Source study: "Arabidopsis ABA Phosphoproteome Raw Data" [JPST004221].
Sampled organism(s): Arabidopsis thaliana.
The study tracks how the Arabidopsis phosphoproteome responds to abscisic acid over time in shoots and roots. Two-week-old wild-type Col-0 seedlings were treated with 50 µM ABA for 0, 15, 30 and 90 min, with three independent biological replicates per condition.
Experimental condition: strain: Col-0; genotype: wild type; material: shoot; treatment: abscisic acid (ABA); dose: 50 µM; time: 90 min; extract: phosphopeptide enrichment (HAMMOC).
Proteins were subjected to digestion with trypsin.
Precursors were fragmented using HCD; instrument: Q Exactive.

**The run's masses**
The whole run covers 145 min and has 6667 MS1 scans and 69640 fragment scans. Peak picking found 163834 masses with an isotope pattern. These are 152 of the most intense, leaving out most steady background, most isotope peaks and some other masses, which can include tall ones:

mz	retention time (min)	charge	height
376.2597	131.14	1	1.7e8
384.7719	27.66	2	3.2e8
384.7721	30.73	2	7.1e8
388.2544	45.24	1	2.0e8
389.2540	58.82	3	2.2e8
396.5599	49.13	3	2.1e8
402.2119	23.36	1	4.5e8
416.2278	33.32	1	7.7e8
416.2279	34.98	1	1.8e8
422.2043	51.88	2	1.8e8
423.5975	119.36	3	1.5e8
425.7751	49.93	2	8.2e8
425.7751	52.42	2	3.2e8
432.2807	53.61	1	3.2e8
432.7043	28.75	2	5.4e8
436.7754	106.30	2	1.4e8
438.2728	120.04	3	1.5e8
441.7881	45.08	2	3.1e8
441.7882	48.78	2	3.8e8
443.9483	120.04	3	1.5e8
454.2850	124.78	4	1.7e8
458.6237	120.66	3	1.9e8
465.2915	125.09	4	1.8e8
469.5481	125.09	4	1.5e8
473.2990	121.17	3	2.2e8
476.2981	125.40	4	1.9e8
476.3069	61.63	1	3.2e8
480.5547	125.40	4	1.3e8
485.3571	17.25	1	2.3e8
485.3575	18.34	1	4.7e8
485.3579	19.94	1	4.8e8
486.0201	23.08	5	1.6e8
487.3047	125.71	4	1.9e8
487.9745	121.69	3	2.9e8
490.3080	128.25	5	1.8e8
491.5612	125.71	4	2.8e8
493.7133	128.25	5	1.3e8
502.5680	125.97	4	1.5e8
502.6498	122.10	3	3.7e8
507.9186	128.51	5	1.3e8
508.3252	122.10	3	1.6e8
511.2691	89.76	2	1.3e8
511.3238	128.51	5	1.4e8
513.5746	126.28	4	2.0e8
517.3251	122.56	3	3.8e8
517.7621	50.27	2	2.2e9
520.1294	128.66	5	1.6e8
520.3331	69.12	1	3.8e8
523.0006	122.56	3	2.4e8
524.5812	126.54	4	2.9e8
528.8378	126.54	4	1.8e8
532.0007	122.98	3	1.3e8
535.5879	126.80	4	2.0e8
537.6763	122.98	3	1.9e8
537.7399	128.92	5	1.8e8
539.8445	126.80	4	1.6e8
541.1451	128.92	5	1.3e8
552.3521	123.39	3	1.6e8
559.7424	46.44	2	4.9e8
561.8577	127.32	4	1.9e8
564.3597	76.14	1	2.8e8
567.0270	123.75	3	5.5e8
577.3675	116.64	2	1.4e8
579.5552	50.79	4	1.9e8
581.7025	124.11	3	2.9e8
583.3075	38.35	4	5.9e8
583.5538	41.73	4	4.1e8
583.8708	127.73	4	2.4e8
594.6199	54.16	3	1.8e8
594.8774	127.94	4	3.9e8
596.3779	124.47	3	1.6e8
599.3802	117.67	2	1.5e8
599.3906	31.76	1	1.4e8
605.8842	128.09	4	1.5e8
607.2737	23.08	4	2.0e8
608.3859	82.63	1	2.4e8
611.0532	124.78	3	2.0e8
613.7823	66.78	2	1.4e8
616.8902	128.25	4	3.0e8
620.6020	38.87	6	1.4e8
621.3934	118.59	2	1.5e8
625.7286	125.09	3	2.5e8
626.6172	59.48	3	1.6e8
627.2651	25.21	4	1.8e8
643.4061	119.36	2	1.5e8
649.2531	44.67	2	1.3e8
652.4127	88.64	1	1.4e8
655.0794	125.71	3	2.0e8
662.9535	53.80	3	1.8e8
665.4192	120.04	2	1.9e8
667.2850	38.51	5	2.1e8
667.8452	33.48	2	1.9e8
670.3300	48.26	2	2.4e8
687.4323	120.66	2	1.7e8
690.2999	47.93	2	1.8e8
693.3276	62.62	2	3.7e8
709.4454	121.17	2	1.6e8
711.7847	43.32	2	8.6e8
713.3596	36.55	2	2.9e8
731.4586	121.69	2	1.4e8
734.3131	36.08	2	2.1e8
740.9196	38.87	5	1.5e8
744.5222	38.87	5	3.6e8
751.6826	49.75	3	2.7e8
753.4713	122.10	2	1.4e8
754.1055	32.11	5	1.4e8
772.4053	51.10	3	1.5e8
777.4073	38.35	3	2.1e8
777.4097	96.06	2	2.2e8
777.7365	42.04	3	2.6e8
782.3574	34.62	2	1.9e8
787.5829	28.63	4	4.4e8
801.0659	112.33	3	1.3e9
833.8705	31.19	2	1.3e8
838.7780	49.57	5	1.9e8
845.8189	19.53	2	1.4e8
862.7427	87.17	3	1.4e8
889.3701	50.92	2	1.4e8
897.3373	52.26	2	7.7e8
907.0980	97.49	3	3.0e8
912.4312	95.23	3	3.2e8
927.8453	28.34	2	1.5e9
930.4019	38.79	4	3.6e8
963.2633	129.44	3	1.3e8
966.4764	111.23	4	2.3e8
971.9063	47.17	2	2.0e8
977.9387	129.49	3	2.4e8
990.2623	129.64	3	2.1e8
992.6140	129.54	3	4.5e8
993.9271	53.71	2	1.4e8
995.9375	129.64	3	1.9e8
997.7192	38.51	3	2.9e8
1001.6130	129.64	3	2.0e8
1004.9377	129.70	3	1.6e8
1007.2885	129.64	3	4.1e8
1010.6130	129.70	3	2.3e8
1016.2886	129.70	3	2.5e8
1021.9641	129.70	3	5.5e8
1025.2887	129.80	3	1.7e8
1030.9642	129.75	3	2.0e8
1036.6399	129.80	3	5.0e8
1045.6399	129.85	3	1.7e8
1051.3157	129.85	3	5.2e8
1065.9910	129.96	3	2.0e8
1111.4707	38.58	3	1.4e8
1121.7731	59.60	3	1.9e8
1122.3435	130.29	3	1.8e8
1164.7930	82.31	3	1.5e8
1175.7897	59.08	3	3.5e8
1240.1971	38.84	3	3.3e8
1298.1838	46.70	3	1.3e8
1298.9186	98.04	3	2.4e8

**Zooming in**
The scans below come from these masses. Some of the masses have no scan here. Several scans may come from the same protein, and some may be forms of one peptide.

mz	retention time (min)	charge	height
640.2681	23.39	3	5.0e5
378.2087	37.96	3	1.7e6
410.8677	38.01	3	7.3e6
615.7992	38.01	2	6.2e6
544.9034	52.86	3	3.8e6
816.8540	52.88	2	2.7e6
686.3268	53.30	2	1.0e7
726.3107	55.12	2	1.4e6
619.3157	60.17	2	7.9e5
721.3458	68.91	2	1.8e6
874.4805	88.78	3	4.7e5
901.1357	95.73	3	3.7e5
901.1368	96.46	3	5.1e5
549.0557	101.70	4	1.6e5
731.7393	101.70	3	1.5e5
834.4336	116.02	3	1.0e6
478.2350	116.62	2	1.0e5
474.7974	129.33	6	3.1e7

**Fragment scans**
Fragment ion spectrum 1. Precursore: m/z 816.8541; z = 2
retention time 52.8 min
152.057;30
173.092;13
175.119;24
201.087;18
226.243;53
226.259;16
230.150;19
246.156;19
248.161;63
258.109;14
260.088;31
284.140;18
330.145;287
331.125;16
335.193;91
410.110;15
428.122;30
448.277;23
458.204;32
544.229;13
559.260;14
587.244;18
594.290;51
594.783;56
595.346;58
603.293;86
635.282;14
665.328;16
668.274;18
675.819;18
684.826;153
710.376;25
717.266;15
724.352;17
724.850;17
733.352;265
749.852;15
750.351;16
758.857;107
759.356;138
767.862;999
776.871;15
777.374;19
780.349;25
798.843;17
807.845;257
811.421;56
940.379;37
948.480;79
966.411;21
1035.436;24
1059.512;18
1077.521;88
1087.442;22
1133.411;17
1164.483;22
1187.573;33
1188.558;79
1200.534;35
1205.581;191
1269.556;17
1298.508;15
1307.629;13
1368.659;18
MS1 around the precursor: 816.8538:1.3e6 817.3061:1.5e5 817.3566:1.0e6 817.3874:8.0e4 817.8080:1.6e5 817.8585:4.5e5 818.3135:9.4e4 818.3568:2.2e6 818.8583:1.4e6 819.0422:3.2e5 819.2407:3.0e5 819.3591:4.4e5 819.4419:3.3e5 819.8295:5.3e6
Peaks accounted for:
248.161: y2
335.193: y3
448.277: y4
595.346: y5
710.376: y6
811.421: y7
948.480: y8
1077.521: y9
1205.581: y10
603.293: y10++
684.826: y11++
733.352: y12++
428.122: b3
1298.508: b10
230.150: y2-H2O
1059.512: y9-H2O
1187.573: y10-H2O
1188.558: y10-NH3
594.290: y10-H2O++
594.783: y10-NH3++
675.819: y11-H2O++
724.352: y12-H2O++
330.145: b3-H3PO4
410.110: b3-H2O
458.204: b4-H3PO4
587.244: b5-H3PO4
940.379: b8-H3PO4
1087.442: b9-H3PO4
544.229: b9-H3PO4++
1200.534: b10-H3PO4
767.862: parent-H3PO4++
807.845: parent-H2O++
258.109: int QE
724.850: y12-H2O++ isotope
What it could be:
  S[+79.9663]PYQEHTDFLSTK, secure, 99%
Source protein: Small ribosomal subunit protein uS5y/uS5u/uS5v (RPS2B, Q93VB8) (or a close relative)

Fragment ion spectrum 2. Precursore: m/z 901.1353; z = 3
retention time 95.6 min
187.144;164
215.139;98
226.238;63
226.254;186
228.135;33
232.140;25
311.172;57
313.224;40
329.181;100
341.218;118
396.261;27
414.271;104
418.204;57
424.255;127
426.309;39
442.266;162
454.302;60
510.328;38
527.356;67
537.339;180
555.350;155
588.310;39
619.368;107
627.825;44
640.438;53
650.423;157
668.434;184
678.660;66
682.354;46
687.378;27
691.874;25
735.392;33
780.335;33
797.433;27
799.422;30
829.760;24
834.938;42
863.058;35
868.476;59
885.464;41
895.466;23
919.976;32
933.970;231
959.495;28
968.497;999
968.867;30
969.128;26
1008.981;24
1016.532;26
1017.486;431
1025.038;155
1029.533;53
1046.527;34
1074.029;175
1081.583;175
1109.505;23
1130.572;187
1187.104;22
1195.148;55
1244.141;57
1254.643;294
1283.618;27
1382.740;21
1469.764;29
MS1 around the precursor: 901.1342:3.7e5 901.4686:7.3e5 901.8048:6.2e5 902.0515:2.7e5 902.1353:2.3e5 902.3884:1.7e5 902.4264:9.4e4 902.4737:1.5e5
Peaks accounted for:
232.140: y2
418.204: y4
588.310: y6
687.378: y7
1029.533: y11
1254.643: y13
627.825: y13++
1382.740: y14
691.874: y14++
1469.764: y15
735.392: y15++
799.422: y16++
834.938: y17++
885.464: y18++
1017.486: y20++
1074.029: y21++
1130.572: y22++
1187.104: y23++
1244.141: y25++
829.760: y25+++
215.139: b2
329.181: b4
442.266: b5
555.350: b6
668.434: b7
919.976: y19-H3PO4++
968.497: y20-H3PO4++
1008.981: y20-NH3++
1025.038: y21-H3PO4++
1081.583: y22-H3PO4++
1195.148: y25-H3PO4++
311.172: b4-H2O
424.255: b5-H2O
537.339: b6-H2O
650.423: b7-H2O
187.144: a2
414.271: a5
527.356: a6
640.438: a7
868.476: parent-H3PO4+++
895.466: parent-NH3+++
228.135: int LGG
341.218: int LGGI
What it could be:
  TLGGILLPS[+79.9663]TAQSKPQGGEVVAVGEGR, probable, 95%
  TLGGILLPST[+79.9663]AQSKPQGGEVVAVGEGR, outside chance, 5%
Localization is not certain.
Source protein: 20 kDa chaperonin, chloroplastic (CPN20, O65282)

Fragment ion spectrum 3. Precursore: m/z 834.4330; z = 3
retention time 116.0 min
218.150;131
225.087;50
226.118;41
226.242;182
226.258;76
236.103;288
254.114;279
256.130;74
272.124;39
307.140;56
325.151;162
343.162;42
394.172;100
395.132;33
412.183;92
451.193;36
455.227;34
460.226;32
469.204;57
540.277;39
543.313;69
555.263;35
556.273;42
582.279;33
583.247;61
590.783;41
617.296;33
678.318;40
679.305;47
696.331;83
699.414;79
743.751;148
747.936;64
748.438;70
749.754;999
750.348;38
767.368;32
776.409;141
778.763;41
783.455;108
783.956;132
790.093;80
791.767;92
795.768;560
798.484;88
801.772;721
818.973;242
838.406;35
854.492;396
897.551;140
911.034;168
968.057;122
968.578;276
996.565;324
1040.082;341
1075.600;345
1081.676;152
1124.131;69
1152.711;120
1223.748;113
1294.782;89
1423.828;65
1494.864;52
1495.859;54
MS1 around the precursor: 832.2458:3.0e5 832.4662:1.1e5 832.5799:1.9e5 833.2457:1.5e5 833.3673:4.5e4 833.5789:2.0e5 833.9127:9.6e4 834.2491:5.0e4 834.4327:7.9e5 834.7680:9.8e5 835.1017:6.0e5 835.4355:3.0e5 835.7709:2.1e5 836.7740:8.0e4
Peaks accounted for:
218.150: y2
543.313: y5
699.414: y6
798.484: y7
897.551: y8
1081.676: y10
1152.711: y11
1223.748: y12
1294.782: y13
1423.828: y14
1494.864: y15
747.936: y15++
783.455: y16++
818.973: y17++
854.492: y18++
911.034: y19++
968.057: y20++
996.565: y21++
1040.082: y22++
1075.600: y23++
1124.131: y24++
749.754: y24+++
254.114: b3-H3PO4
325.151: b4-H3PO4
412.183: b5-H3PO4
469.204: b6-H3PO4
583.247: b7-H3PO4
696.331: b8-H3PO4
767.368: b9-H3PO4
838.406: b10-H3PO4
801.772: parent-H3PO4+++
256.130: int PAS
272.124: int AAE
343.162: int AAAE
540.277: int PASGNL
748.438: y15++ isotope
783.956: y16++ isotope
1495.859: y15 isotope
What it could be:
  SS[+79.9663]PASGNLAAAAEAAALAVVRPVEAK, favoured, 65%
  S[+79.9663]SPASGNLAAAAEAAALAVVRPVEAK, outside chance, 35%
Localization is not certain.
Source protein: Myosin-6 (XI-2, Q9LKB9)

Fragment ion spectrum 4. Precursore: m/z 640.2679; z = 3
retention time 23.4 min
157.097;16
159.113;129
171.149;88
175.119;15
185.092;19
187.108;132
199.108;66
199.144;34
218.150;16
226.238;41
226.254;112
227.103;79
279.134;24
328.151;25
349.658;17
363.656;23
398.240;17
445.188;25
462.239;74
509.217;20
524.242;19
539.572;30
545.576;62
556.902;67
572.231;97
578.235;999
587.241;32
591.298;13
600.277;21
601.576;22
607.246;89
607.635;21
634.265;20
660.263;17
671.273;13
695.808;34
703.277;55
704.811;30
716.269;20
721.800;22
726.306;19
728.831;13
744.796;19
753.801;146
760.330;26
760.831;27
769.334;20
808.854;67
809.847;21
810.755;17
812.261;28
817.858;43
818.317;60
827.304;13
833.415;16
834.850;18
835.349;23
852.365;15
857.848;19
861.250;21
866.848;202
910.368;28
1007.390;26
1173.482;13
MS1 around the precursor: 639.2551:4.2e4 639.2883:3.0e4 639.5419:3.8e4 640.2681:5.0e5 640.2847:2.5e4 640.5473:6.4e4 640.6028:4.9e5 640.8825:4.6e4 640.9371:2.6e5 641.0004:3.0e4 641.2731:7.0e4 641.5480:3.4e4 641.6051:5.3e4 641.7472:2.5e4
Peaks accounted for:
218.150: y2
462.239: y4
716.269: y6
1007.390: y8
703.277: y12++
753.801: y13++
818.317: y14++
866.848: y15++
578.235: y15+++
910.368: y16++
187.108: b2
398.240: y4-CH4SO
827.304: y7-NH3
607.246: y10-H2O++
704.811: y13-H3PO4++
721.800: y13-CH4SO++
744.796: y13-H2O++
769.334: y14-H3PO4++
817.858: y15-H3PO4++
834.850: y15-CH4SO++
857.848: y15-H2O++
159.113: a2
634.265: parent-H2O+++
328.151: int PET
835.349: y15-CH4SO++ isotope
What it could be:
  VSPETSSSHYQSS[+79.9663]PM[+15.9949]AK, favoured, 80%
  VSPETSSSHYQS[+79.9663]SPM[+15.9949]AK, outside chance, 20%
Localization is not certain.
Source protein: Putative glycosyltransferase 7 (GT7, O81007)

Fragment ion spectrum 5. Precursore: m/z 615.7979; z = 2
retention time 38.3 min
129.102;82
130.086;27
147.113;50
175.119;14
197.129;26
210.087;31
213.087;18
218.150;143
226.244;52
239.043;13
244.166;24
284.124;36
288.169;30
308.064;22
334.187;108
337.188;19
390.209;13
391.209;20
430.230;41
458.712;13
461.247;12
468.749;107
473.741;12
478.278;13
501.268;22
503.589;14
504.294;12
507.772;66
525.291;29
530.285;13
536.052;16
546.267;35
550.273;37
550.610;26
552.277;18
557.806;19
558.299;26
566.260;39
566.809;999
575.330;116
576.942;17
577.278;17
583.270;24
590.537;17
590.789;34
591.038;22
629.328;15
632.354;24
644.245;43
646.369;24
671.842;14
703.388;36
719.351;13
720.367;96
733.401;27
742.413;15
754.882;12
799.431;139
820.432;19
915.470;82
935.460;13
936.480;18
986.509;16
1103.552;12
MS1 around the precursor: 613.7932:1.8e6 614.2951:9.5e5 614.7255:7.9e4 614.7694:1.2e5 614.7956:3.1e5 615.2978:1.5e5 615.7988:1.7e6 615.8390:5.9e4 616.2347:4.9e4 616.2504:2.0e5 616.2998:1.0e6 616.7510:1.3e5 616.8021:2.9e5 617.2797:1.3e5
Peaks accounted for:
147.113: y1
218.150: y2
430.230: y4
501.268: y5
629.328: y6
742.413: y7
799.431: y8
468.749: y9++
525.291: y10++
129.102: y1-H2O
130.086: y1-NH3
197.129: b2-H3PO4
334.187: b3-H3PO4
391.209: b4-H3PO4
504.294: b5-H3PO4
632.354: b6-H3PO4
703.388: b7-H3PO4
915.470: b9-H3PO4
986.509: b10-H3PO4
566.809: parent-H3PO4++
213.087: int PD
284.124: int APD
What it could be:
  T[+79.9663]LHGLQAPDAK, secure, 99%
Source protein: ATPase 11, plasma membrane-type (AHA11, Q9LV11)

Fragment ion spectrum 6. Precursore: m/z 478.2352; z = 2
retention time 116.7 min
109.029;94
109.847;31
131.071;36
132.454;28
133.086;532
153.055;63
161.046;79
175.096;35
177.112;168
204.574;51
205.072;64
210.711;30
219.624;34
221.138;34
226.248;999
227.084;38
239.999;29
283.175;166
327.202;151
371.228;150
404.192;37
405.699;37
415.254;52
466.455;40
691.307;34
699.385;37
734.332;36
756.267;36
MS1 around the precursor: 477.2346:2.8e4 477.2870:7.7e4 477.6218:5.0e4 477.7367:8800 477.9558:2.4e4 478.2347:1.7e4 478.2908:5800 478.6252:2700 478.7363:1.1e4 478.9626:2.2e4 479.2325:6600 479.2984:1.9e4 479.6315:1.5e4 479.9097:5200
Peaks accounted for: nothing assigned
What it could be: no reliable match

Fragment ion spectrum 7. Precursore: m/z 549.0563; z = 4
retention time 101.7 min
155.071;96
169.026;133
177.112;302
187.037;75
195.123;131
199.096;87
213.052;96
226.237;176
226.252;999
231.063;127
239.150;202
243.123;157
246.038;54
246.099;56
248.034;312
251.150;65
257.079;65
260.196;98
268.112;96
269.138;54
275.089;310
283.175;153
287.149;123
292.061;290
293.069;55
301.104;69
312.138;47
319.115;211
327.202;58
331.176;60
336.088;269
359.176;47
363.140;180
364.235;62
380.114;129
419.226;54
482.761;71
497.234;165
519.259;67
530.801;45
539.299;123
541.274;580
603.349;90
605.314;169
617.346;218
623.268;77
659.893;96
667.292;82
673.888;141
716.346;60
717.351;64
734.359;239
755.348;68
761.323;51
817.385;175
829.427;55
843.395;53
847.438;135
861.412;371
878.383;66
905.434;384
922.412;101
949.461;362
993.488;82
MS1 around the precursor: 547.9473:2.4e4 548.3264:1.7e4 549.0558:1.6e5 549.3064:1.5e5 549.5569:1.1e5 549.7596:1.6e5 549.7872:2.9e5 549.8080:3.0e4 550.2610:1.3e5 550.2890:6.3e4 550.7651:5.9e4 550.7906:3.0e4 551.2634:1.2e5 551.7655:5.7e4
Peaks accounted for:
260.196: y2
605.314: y5
734.359: y6
847.438: y7
251.150: b2
364.235: b3
482.761: b8++
539.299: b9++
617.346: b11++
673.888: b12++
716.346: y6-H2O
829.427: y7-H2O
What it could be:
  HLILKEDDIVGILETEDIK, secure, 99%
Source protein: 20 kDa chaperonin, chloroplastic (CPN20, O65282)

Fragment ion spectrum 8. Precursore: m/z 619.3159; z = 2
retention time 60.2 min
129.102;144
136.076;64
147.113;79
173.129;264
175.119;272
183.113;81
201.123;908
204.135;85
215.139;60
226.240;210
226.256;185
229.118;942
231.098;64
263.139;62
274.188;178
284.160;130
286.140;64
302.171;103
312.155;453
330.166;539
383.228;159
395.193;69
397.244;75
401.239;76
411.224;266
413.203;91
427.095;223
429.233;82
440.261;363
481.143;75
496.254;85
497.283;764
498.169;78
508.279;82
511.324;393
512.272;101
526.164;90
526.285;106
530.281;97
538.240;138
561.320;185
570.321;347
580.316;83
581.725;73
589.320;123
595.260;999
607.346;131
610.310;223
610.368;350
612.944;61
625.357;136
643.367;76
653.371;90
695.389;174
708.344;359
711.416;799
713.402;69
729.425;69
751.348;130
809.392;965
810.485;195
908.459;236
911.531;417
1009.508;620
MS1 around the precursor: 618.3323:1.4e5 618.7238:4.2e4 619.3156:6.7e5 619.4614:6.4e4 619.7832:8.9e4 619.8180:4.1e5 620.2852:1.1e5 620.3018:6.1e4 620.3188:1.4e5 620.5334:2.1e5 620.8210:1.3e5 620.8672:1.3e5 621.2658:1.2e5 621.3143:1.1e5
Peaks accounted for:
175.119: y1
274.188: y2
538.240: y4
595.260: y5
708.344: y6
809.392: y7
908.459: y8
1009.508: y9
229.118: b2
330.166: b3
429.233: b4
530.281: b5
643.367: b6
440.261: y4-H3PO4
497.283: y5-H3PO4
610.368: y6-H3PO4
711.416: y7-H3PO4
810.485: y8-H3PO4
911.531: y9-H3PO4
496.254: y9-H2O++
312.155: b3-H2O
411.224: b4-H2O
512.272: b5-H2O
625.357: b6-H2O
201.123: a2
302.171: a3
401.239: a4
570.321: parent-H3PO4++
610.310: parent-H2O++
215.139: int TL
231.098: int ET
What it could be:
  VETVTLGPS[+79.9663]VR, secure, 99%
Source protein: Small ribosomal subunit protein uS11y (RPS14B, Q9CAX6)

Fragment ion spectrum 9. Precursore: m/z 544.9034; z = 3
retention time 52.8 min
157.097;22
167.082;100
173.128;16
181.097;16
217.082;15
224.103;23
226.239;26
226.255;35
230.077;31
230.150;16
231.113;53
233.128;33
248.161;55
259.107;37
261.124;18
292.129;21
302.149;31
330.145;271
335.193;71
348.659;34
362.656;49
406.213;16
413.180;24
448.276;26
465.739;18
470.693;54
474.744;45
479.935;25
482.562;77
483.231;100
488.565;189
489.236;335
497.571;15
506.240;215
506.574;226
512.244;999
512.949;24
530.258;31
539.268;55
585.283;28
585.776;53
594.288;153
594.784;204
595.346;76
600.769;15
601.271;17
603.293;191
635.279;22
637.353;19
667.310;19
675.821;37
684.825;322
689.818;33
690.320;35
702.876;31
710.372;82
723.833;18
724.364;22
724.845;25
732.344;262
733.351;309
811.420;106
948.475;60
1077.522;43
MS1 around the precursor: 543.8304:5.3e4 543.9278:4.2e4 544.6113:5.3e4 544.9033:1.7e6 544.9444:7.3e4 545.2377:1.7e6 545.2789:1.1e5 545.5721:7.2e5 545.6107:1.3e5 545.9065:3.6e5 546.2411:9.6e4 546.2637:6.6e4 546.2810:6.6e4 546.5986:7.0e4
The same neutral mass as scan 1, at another charge and at about the same time. Shared peaks include scan 1's y5, y6, y7, y8, y9, y10++, y11++ and y12++.
Peaks accounted for:
248.161: y2
335.193: y3
448.276: y4
595.346: y5
710.372: y6
811.420: y7
406.213: y7++
948.475: y8
474.744: y8++
1077.522: y9
539.268: y9++
603.293: y10++
684.825: y11++
733.351: y12++
489.236: y12+++
230.150: y2-H2O
465.739: y8-H2O++
530.258: y9-H2O++
594.288: y10-H2O++
594.784: y10-NH3++
675.821: y11-H2O++
724.845: y12-NH3++
167.082: b2-H3PO4
330.145: b3-H3PO4
362.656: b6-H3PO4++
413.180: b7-H3PO4++
470.693: b8-H3PO4++
600.769: b10-H3PO4++
512.244: parent-H3PO4+++
217.082: int TD
233.128: int PY-CO
261.124: int PY
292.129: int YQ
601.271: b10-H3PO4++ isotope
What it could be:
  S[+79.9663]PYQEHTDFLSTK, secure, 99%
Source protein: Small ribosomal subunit protein uS5y/uS5u/uS5v (RPS2B, Q93VB8) (or a close relative)

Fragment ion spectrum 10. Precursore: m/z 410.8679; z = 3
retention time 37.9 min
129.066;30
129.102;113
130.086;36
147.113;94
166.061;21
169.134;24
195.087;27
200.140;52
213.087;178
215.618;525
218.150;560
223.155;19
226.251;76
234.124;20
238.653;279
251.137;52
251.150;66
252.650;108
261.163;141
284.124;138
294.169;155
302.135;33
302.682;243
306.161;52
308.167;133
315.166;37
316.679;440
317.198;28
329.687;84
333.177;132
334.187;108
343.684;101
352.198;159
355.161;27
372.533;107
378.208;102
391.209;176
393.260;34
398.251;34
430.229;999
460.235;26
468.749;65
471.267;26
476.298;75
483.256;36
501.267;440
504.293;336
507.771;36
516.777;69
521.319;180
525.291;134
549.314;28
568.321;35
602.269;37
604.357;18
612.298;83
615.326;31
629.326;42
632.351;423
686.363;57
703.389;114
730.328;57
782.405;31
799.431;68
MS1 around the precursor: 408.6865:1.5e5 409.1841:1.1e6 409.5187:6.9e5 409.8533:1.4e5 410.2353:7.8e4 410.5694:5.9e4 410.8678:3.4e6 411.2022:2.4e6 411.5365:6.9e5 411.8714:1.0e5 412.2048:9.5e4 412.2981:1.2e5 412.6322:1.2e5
Same neutral mass as scan 5, in a different charge state and at about the same time. The peaks in common include that scan's y1, y2, y4, y5, y6, y8, y9++ and y10++.
Peaks accounted for:
147.113: y1
218.150: y2
333.177: y3
430.229: y4
215.618: y4++
501.267: y5
251.137: y5++
629.326: y6
315.166: y6++
799.431: y8
468.749: y9++
525.291: y10++
602.269: b5
730.328: b6
129.102: y1-H2O
130.086: y1-NH3
200.140: y2-H2O
483.256: y5-H2O
612.298: y6-NH3
306.161: y6-H2O++
782.405: y8-NH3
460.235: y9-NH3++
516.777: y10-NH3++
334.187: b3-H3PO4
391.209: b4-H3PO4
504.293: b5-H3PO4
252.650: b5-H3PO4++
632.351: b6-H3PO4
316.679: b6-H3PO4++
703.389: b7-H3PO4
352.198: b7-H3PO4++
378.208: parent-H3PO4+++
195.087: int HG
213.087: int PD
223.155: int LH-CO
251.150: int LH
284.124: int APD
355.161: int APDA
What it could be:
  T[+79.9663]LHGLQAPDAK, secure, 99%
Source protein: ATPase 11, plasma membrane-type (AHA11, Q9LV11)

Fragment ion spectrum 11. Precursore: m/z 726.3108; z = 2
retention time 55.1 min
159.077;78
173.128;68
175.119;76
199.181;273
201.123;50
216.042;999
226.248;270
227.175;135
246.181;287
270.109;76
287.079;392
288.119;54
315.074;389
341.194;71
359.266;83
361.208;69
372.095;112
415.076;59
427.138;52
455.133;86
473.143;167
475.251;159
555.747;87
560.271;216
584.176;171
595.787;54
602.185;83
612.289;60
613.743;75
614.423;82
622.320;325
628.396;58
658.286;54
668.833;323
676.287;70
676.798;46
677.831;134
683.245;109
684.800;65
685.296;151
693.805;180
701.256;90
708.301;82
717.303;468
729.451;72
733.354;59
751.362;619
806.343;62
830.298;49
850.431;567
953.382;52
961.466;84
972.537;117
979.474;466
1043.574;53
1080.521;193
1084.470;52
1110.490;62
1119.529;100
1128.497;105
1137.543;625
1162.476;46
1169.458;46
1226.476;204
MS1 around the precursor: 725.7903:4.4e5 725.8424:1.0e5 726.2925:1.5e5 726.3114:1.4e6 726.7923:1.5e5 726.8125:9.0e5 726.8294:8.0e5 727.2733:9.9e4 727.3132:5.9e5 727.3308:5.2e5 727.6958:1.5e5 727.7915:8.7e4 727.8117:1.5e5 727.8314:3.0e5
Peaks accounted for:
246.181: y2
361.208: y3
475.251: y4
622.320: y5
751.362: y6
850.431: y7
979.474: y8
1080.521: y9
1137.543: y10
315.074: b2
372.095: b3
473.143: b4
602.185: b5
701.256: b6
830.298: b7
733.354: y6-H2O
961.466: y8-H2O
1119.529: y10-H2O
560.271: y10-H2O++
595.787: y11-H2O++
455.133: b4-H2O
584.176: b5-H2O
683.245: b6-H2O
216.042: a1
287.079: a2
717.303: parent-H2O++
159.077: int GT
270.109: int GTE-H2O
288.119: int GTE
What it could be:
  Y[+79.9663]AGTEVEFNDVK, secure, 99%
Source protein: 20 kDa chaperonin, chloroplastic (CPN20, O65282)

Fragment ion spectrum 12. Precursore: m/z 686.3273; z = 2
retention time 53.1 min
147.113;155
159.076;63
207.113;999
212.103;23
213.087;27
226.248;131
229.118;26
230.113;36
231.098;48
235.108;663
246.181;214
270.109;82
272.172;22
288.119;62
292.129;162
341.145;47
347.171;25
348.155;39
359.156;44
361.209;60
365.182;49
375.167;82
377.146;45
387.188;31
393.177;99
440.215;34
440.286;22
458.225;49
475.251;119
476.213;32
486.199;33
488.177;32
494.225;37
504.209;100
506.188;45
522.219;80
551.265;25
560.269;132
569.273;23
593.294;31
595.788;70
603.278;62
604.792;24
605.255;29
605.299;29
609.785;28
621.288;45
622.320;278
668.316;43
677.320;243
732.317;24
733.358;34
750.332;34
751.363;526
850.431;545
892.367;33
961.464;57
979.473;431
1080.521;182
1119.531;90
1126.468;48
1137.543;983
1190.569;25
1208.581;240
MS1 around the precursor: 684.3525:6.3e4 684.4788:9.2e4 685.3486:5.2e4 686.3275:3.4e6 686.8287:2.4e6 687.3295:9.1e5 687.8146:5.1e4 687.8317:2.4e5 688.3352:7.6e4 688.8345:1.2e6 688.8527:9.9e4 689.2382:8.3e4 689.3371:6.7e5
Against scan 11, this peptide measures about 79.97 Da lighter. The peaks in common include scan 11's y3, y4, y5, y6, y7, y8, y9 and y10. Moved by the same mass: scan 11's b2 to 235.108, b3 to 292.129, b4 to 393.177, b5 to 522.219, b6 to 621.288.
Peaks accounted for:
147.113: y1
246.181: y2
361.209: y3
475.251: y4
622.320: y5
751.363: y6
850.431: y7
979.473: y8
1080.521: y9
1137.543: y10
569.273: y10++
1208.581: y11
604.792: y11++
235.108: b2
292.129: b3
393.177: b4
522.219: b5
621.288: b6
750.332: b7
1126.468: b10
458.225: y4-NH3
605.299: y5-NH3
733.358: y6-H2O
961.464: y8-H2O
1119.531: y10-H2O
560.269: y10-H2O++
1190.569: y11-H2O
595.788: y11-H2O++
375.167: b4-H2O
504.209: b5-H2O
603.278: b6-H2O
732.317: b7-H2O
207.113: a2
365.182: a4
494.225: a5
593.294: a6
677.320: parent-H2O++
159.076: int GT
212.103: int AGT-H2O
213.087: int TE-H2O
229.118: int EV
230.113: int AGT
231.098: int TE
270.109: int GTE-H2O
288.119: int GTE
359.156: int AGTE
377.146: int FND
387.188: int GTEV
476.213: int FNDV
506.188: int EFND
What it could be:
  YAGTEVEFNDVK, secure, 99%
Source protein: 20 kDa chaperonin, chloroplastic (CPN20, O65282)

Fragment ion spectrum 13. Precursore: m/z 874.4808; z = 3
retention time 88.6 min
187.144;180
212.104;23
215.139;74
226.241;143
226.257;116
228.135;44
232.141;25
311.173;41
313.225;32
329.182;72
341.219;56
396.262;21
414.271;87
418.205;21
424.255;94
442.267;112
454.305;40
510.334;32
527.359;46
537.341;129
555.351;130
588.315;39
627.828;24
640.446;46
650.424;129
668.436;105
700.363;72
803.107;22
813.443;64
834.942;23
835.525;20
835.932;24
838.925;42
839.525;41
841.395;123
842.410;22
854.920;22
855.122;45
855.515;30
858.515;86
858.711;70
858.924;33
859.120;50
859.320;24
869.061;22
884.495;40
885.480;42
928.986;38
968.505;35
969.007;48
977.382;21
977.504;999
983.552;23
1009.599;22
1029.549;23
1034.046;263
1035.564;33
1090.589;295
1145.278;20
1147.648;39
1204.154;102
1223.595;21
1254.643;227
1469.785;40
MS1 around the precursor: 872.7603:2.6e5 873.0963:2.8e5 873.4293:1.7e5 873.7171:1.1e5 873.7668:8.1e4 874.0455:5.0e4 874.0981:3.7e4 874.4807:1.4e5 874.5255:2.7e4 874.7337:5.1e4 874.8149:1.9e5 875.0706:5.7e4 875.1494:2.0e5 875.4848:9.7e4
Relative to scan 2, this peptide measures about 79.96 Da lighter. The peaks in common include that scan's b7, y2, y4, y6, y13, y13++, y15 and y17++. Shifted by that mass, divided by the ion's charge: that scan's y20++ to 977.504, y21++ to 1034.046, y22++ to 1090.589, y25++ to 1204.154, y25+++ to 803.107.
Peaks accounted for:
232.141: y2
418.205: y4
588.315: y6
1254.643: y13
627.828: y13++
1469.785: y15
834.942: y17++
928.986: y19++
977.504: y20++
1034.046: y21++
1090.589: y22++
1204.154: y25++
803.107: y25+++
215.139: b2
329.182: b4
442.267: b5
555.351: b6
668.436: b7
968.505: y20-H2O++
311.173: b4-H2O
424.255: b5-H2O
537.341: b6-H2O
650.424: b7-H2O
187.144: a2
414.271: a5
527.359: a6
640.446: a7
228.135: int LGG
341.219: int LGGI
969.007: y20-H2O++ isotope
What it could be:
  TLGGILLPSTAQSKPQGGEVVAVGEGR, secure, 99%
Source protein: 20 kDa chaperonin, chloroplastic (CPN20, O65282)

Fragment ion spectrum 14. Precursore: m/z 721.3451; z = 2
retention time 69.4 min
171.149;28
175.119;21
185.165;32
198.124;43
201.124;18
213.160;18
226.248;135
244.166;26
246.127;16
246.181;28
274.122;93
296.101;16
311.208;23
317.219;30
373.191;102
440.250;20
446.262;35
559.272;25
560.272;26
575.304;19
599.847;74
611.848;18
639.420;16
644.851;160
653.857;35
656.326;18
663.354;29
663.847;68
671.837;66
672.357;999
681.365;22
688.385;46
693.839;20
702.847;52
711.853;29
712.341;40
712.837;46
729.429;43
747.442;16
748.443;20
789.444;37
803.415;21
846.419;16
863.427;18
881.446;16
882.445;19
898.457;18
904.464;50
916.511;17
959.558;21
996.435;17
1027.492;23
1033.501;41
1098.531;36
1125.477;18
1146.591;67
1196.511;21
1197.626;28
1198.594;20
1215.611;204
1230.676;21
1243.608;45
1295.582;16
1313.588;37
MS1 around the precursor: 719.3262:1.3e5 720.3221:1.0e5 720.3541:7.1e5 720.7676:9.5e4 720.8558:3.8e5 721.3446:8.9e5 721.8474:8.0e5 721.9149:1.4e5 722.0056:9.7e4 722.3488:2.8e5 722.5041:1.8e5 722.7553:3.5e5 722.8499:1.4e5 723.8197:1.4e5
Peaks accounted for:
246.181: y2
317.219: y3
446.262: y4
575.304: y5
688.385: y6
803.415: y7
904.464: y8
1033.501: y9
1146.591: y10
1313.588: y11
296.101: b2
996.435: b8
1125.477: b9
1196.511: b10
1295.582: b11
1215.611: y11-H3PO4
198.124: b2-H3PO4
311.208: b3-H3PO4
440.250: b4-H3PO4
656.326: b6-H3PO4
898.457: b8-H3PO4
1027.492: b9-H3PO4
1098.531: b10-H3PO4
672.357: parent-H3PO4++
712.341: parent-H2O++
712.837: parent-NH3++
What it could be:
  KS[+79.9663]LETDLEEAVK, secure, 99%
Source protein: MAR-binding filament-like protein 1 (MFP1, Q9LW85)

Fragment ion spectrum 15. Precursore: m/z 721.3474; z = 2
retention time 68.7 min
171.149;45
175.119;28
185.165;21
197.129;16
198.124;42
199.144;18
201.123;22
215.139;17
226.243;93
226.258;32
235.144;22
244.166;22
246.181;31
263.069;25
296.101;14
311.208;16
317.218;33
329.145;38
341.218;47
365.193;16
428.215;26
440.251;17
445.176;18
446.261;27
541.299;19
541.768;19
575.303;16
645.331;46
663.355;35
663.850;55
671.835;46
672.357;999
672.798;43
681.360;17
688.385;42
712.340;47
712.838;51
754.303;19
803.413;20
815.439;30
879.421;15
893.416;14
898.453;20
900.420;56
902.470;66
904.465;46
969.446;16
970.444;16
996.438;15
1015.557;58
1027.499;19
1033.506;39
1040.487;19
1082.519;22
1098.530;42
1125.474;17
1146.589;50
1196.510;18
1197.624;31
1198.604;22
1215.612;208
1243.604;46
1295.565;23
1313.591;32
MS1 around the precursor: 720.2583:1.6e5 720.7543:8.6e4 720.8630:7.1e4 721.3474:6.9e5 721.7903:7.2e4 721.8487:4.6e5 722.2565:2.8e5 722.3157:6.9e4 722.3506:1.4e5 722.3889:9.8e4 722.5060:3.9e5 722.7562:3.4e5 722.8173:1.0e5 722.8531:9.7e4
The same precursor as scan 14. Shared peaks include scan 14's y4, y5, y6, y7, y8, y9, y10 and y11.
Peaks accounted for:
246.181: y2
317.218: y3
446.261: y4
575.303: y5
688.385: y6
803.413: y7
904.465: y8
1033.506: y9
1146.589: y10
1313.591: y11
296.101: b2
754.303: b6
996.438: b8
1125.474: b9
1196.510: b10
1295.565: b11
1215.612: y11-H3PO4
198.124: b2-H3PO4
311.208: b3-H3PO4
440.251: b4-H3PO4
541.299: b5-H3PO4
898.453: b8-H3PO4
1027.499: b9-H3PO4
1098.530: b10-H3PO4
672.357: parent-H3PO4++
712.340: parent-H2O++
712.838: parent-NH3++
What it could be:
  KS[+79.9663]LETDLEEAVK, secure, 99%
Source protein: MAR-binding filament-like protein 1 (MFP1, Q9LW85)

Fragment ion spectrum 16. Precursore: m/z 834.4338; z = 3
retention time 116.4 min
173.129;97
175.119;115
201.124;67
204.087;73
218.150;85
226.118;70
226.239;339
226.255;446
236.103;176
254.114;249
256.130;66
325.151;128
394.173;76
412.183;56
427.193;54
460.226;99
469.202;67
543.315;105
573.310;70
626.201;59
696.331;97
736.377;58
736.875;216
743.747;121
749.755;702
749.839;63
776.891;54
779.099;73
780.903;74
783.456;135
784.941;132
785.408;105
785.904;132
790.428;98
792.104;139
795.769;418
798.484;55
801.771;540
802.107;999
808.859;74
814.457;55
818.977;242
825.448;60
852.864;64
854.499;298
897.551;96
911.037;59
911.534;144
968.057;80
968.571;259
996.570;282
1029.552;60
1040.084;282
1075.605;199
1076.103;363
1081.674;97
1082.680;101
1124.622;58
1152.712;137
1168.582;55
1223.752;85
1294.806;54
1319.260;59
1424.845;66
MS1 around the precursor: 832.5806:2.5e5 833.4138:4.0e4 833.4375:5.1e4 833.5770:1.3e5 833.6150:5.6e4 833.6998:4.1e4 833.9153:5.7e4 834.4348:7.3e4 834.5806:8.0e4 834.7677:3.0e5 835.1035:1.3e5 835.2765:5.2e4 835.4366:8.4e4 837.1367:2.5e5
Peaks accounted for:
218.150: y2
543.315: y5
798.484: y7
897.551: y8
1081.674: y10
1152.712: y11
1223.752: y12
783.456: y16++
818.977: y17++
854.499: y18++
911.037: y19++
968.057: y20++
996.570: y21++
1040.084: y22++
1075.605: y23++
749.755: y24+++
201.124: y2-NH3
254.114: b3-H3PO4
325.151: b4-H3PO4
412.183: b5-H3PO4
469.202: b6-H3PO4
696.331: b8-H3PO4
801.771: parent-H3PO4+++
256.130: int PAS
427.193: int PASGN
802.107: parent-H3PO4+++ isotope
1076.103: y23++ isotope
1082.680: y10 isotope
What it could be:
  SS[+79.9663]PASGNLAAAAEAAALAVVRPVEAK, uncertain, 55%
  S[+79.9663]SPASGNLAAAAEAAALAVVRPVEAK, uncertain, 45%
Localization is not certain.
Source protein: Myosin-6 (XI-2, Q9LKB9)

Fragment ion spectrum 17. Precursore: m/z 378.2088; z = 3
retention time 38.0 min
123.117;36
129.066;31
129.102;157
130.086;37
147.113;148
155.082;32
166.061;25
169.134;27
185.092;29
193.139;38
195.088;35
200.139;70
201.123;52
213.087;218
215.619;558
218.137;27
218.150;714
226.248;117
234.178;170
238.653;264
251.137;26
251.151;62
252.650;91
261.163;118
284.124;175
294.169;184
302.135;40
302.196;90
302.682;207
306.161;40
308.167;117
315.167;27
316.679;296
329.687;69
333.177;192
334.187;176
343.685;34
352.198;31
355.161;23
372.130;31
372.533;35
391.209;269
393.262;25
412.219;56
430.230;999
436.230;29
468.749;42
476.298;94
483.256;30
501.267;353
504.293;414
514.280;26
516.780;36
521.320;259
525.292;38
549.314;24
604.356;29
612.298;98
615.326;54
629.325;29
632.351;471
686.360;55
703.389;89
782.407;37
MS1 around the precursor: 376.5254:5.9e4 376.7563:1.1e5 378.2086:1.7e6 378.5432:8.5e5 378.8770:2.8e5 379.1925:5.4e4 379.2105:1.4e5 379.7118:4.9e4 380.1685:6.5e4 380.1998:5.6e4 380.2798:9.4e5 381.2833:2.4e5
Against scan 5, this peptide measures about 97.98 Da lighter. The peaks in common include that scan's y1, y2, y4, y5, y6, y9++ and y10++.
Peaks accounted for:
147.113: y1
218.150: y2
333.177: y3
430.230: y4
215.619: y4++
501.267: y5
251.137: y5++
629.325: y6
315.167: y6++
468.749: y9++
525.292: y10++
334.187: b3
391.209: b4
504.293: b5
252.650: b5++
632.351: b6
316.679: b6++
703.389: b7
352.198: b7++
129.102: y1-H2O
130.086: y1-NH3
200.139: y2-H2O
201.123: y2-NH3
412.219: y4-H2O
483.256: y5-H2O
612.298: y6-NH3
306.161: y6-H2O++
782.407: y8-NH3
516.780: y10-NH3++
615.326: b6-NH3
308.167: b6-NH3++
686.360: b7-NH3
343.685: b7-NH3++
169.134: a2
476.298: a5
604.356: a6
372.533: parent-NH3+++
185.092: int PD-CO
195.088: int HG
213.087: int PD
251.151: int LH
284.124: int APD
355.161: int APDA
436.230: int HGLQ
What it could be:
  T[-18.0106]LHGLQAPDAK, probable, 90%
Source protein: ATPase 11, plasma membrane-type (AHA11, Q9LV11)

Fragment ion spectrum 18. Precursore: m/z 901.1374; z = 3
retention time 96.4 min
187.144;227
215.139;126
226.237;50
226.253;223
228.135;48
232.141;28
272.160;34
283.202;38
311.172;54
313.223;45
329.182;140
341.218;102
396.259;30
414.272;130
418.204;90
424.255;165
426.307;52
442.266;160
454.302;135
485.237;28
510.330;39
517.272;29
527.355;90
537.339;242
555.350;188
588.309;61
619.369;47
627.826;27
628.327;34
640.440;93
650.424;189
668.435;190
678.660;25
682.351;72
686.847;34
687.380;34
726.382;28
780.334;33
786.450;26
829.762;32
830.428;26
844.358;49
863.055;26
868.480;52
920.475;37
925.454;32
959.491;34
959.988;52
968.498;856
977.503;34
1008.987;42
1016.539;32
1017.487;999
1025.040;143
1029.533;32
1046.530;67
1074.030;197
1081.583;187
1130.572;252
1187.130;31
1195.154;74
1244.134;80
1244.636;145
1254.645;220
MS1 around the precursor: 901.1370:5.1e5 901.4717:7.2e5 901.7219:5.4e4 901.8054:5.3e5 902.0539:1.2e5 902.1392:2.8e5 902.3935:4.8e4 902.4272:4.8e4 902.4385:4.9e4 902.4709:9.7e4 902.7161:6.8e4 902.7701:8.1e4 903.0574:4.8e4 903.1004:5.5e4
Same precursor as scan 2. A modification may sit on another residue here, which would move the fragments between the two sites. Recurring here: scan 2's y11, y13, y13++, y20++, y21++, y22++, y25++ and y25+++.
Peaks accounted for:
232.141: y2
418.204: y4
517.272: y5
588.309: y6
687.380: y7
786.450: y8
1029.533: y11
1254.645: y13
627.826: y13++
1017.487: y20++
1074.030: y21++
1130.572: y22++
1244.134: y25++
829.762: y25+++
215.139: b2
272.160: b3
329.182: b4
442.266: b5
555.350: b6
668.435: b7
726.382: y15-H3PO4++
968.498: y20-H3PO4++
1025.040: y21-H3PO4++
1081.583: y22-H3PO4++
1195.154: y25-H3PO4++
311.172: b4-H2O
424.255: b5-H2O
537.339: b6-H2O
650.424: b7-H2O
187.144: a2
414.272: a5
527.355: a6
640.440: a7
868.480: parent-H3PO4+++
228.135: int LGG
341.218: int LGGI
485.237: int PSTAQ
628.327: y13++ isotope
1244.636: y25++ isotope
What it could be:
  TLGGILLPSTAQS[+79.9663]KPQGGEVVAVGEGR, probable, 90%
Source protein: 20 kDa chaperonin, chloroplastic (CPN20, O65282)

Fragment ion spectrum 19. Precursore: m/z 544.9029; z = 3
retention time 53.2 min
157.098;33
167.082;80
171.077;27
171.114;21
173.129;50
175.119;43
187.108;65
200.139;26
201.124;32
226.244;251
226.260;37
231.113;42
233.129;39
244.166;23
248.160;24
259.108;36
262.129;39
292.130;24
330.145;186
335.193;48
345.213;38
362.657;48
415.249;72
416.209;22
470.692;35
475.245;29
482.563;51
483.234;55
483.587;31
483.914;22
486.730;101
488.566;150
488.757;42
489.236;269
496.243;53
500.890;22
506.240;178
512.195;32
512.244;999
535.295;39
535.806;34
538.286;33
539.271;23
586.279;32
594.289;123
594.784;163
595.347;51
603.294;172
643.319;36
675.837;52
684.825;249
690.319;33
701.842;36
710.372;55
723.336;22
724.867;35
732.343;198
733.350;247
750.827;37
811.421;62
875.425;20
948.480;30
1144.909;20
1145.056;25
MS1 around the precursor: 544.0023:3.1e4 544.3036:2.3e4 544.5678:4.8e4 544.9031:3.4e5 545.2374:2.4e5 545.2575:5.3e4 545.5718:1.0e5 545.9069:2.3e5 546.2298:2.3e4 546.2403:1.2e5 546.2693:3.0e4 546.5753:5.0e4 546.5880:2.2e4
The same precursor as scan 9 and at about the same time. Recurring here: that scan's y5, y6, y7, y8, y10++, y11++, y12++ and y12+++.
Peaks accounted for:
248.160: y2
335.193: y3
595.347: y5
710.372: y6
811.421: y7
948.480: y8
603.294: y10++
684.825: y11++
733.350: y12++
489.236: y12+++
594.289: y10-H2O++
594.784: y10-NH3++
167.082: b2-H3PO4
330.145: b3-H3PO4
362.657: b6-H3PO4++
470.692: b8-H3PO4++
512.244: parent-H3PO4+++
173.129: int LS-CO
201.124: int LS
292.130: int YQ
What it could be:
  S[+79.9663]PYQEHTDFLSTK, secure, 99%
Source protein: Small ribosomal subunit protein uS5y/uS5u/uS5v (RPS2B, Q93VB8) (or a close relative)

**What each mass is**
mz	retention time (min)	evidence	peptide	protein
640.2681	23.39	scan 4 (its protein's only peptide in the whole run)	VSPETSSSHYQSS[+79.9663]PM[+15.9949]AK (site uncertain)	GT7 (rests on one peptide)
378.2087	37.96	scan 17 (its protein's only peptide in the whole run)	T[-18.0106]LHGLQAPDAK	AHA11 (rests on one peptide)
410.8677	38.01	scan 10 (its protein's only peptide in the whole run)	T[+79.9663]LHGLQAPDAK	AHA11 (rests on one peptide)
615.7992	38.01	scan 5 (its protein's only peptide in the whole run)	T[+79.9663]LHGLQAPDAK	AHA11 (rests on one peptide)
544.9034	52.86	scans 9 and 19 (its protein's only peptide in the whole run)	S[+79.9663]PYQEHTDFLSTK	RPS2B (or a close relative) (rests on one peptide)
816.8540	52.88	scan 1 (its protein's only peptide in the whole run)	S[+79.9663]PYQEHTDFLSTK	RPS2B (or a close relative) (rests on one peptide)
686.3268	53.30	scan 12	YAGTEVEFNDVK	CPN20
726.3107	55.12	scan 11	Y[+79.9663]AGTEVEFNDVK	CPN20
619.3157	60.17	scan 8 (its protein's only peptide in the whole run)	VETVTLGPS[+79.9663]VR	RPS14B (rests on one peptide)
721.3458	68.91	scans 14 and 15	KS[+79.9663]LETDLEEAVK	MFP1
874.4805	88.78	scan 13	TLGGILLPSTAQSKPQGGEVVAVGEGR	CPN20
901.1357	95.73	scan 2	TLGGILLPS[+79.9663]TAQSKPQGGEVVAVGEGR (site uncertain)	CPN20
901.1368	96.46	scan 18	TLGGILLPSTAQS[+79.9663]KPQGGEVVAVGEGR	CPN20
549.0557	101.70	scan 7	HLILKEDDIVGILETEDIK	CPN20
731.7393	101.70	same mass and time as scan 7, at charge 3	HLILKEDDIVGILETEDIK	CPN20
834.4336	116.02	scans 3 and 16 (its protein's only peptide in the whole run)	SS[+79.9663]PASGNLAAAAEAAALAVVRPVEAK (site uncertain)	XI-2 (rests on one peptide)
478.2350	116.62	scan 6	unknown	-
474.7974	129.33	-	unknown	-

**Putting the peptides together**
- Scans 2, 7, 11, 12, 13 and 18: 3 peptides of 20 kDa chaperonin, chloroplastic (CPN20, O65282). These scans cover residues 80-106 and 128-158 of its 253 residues.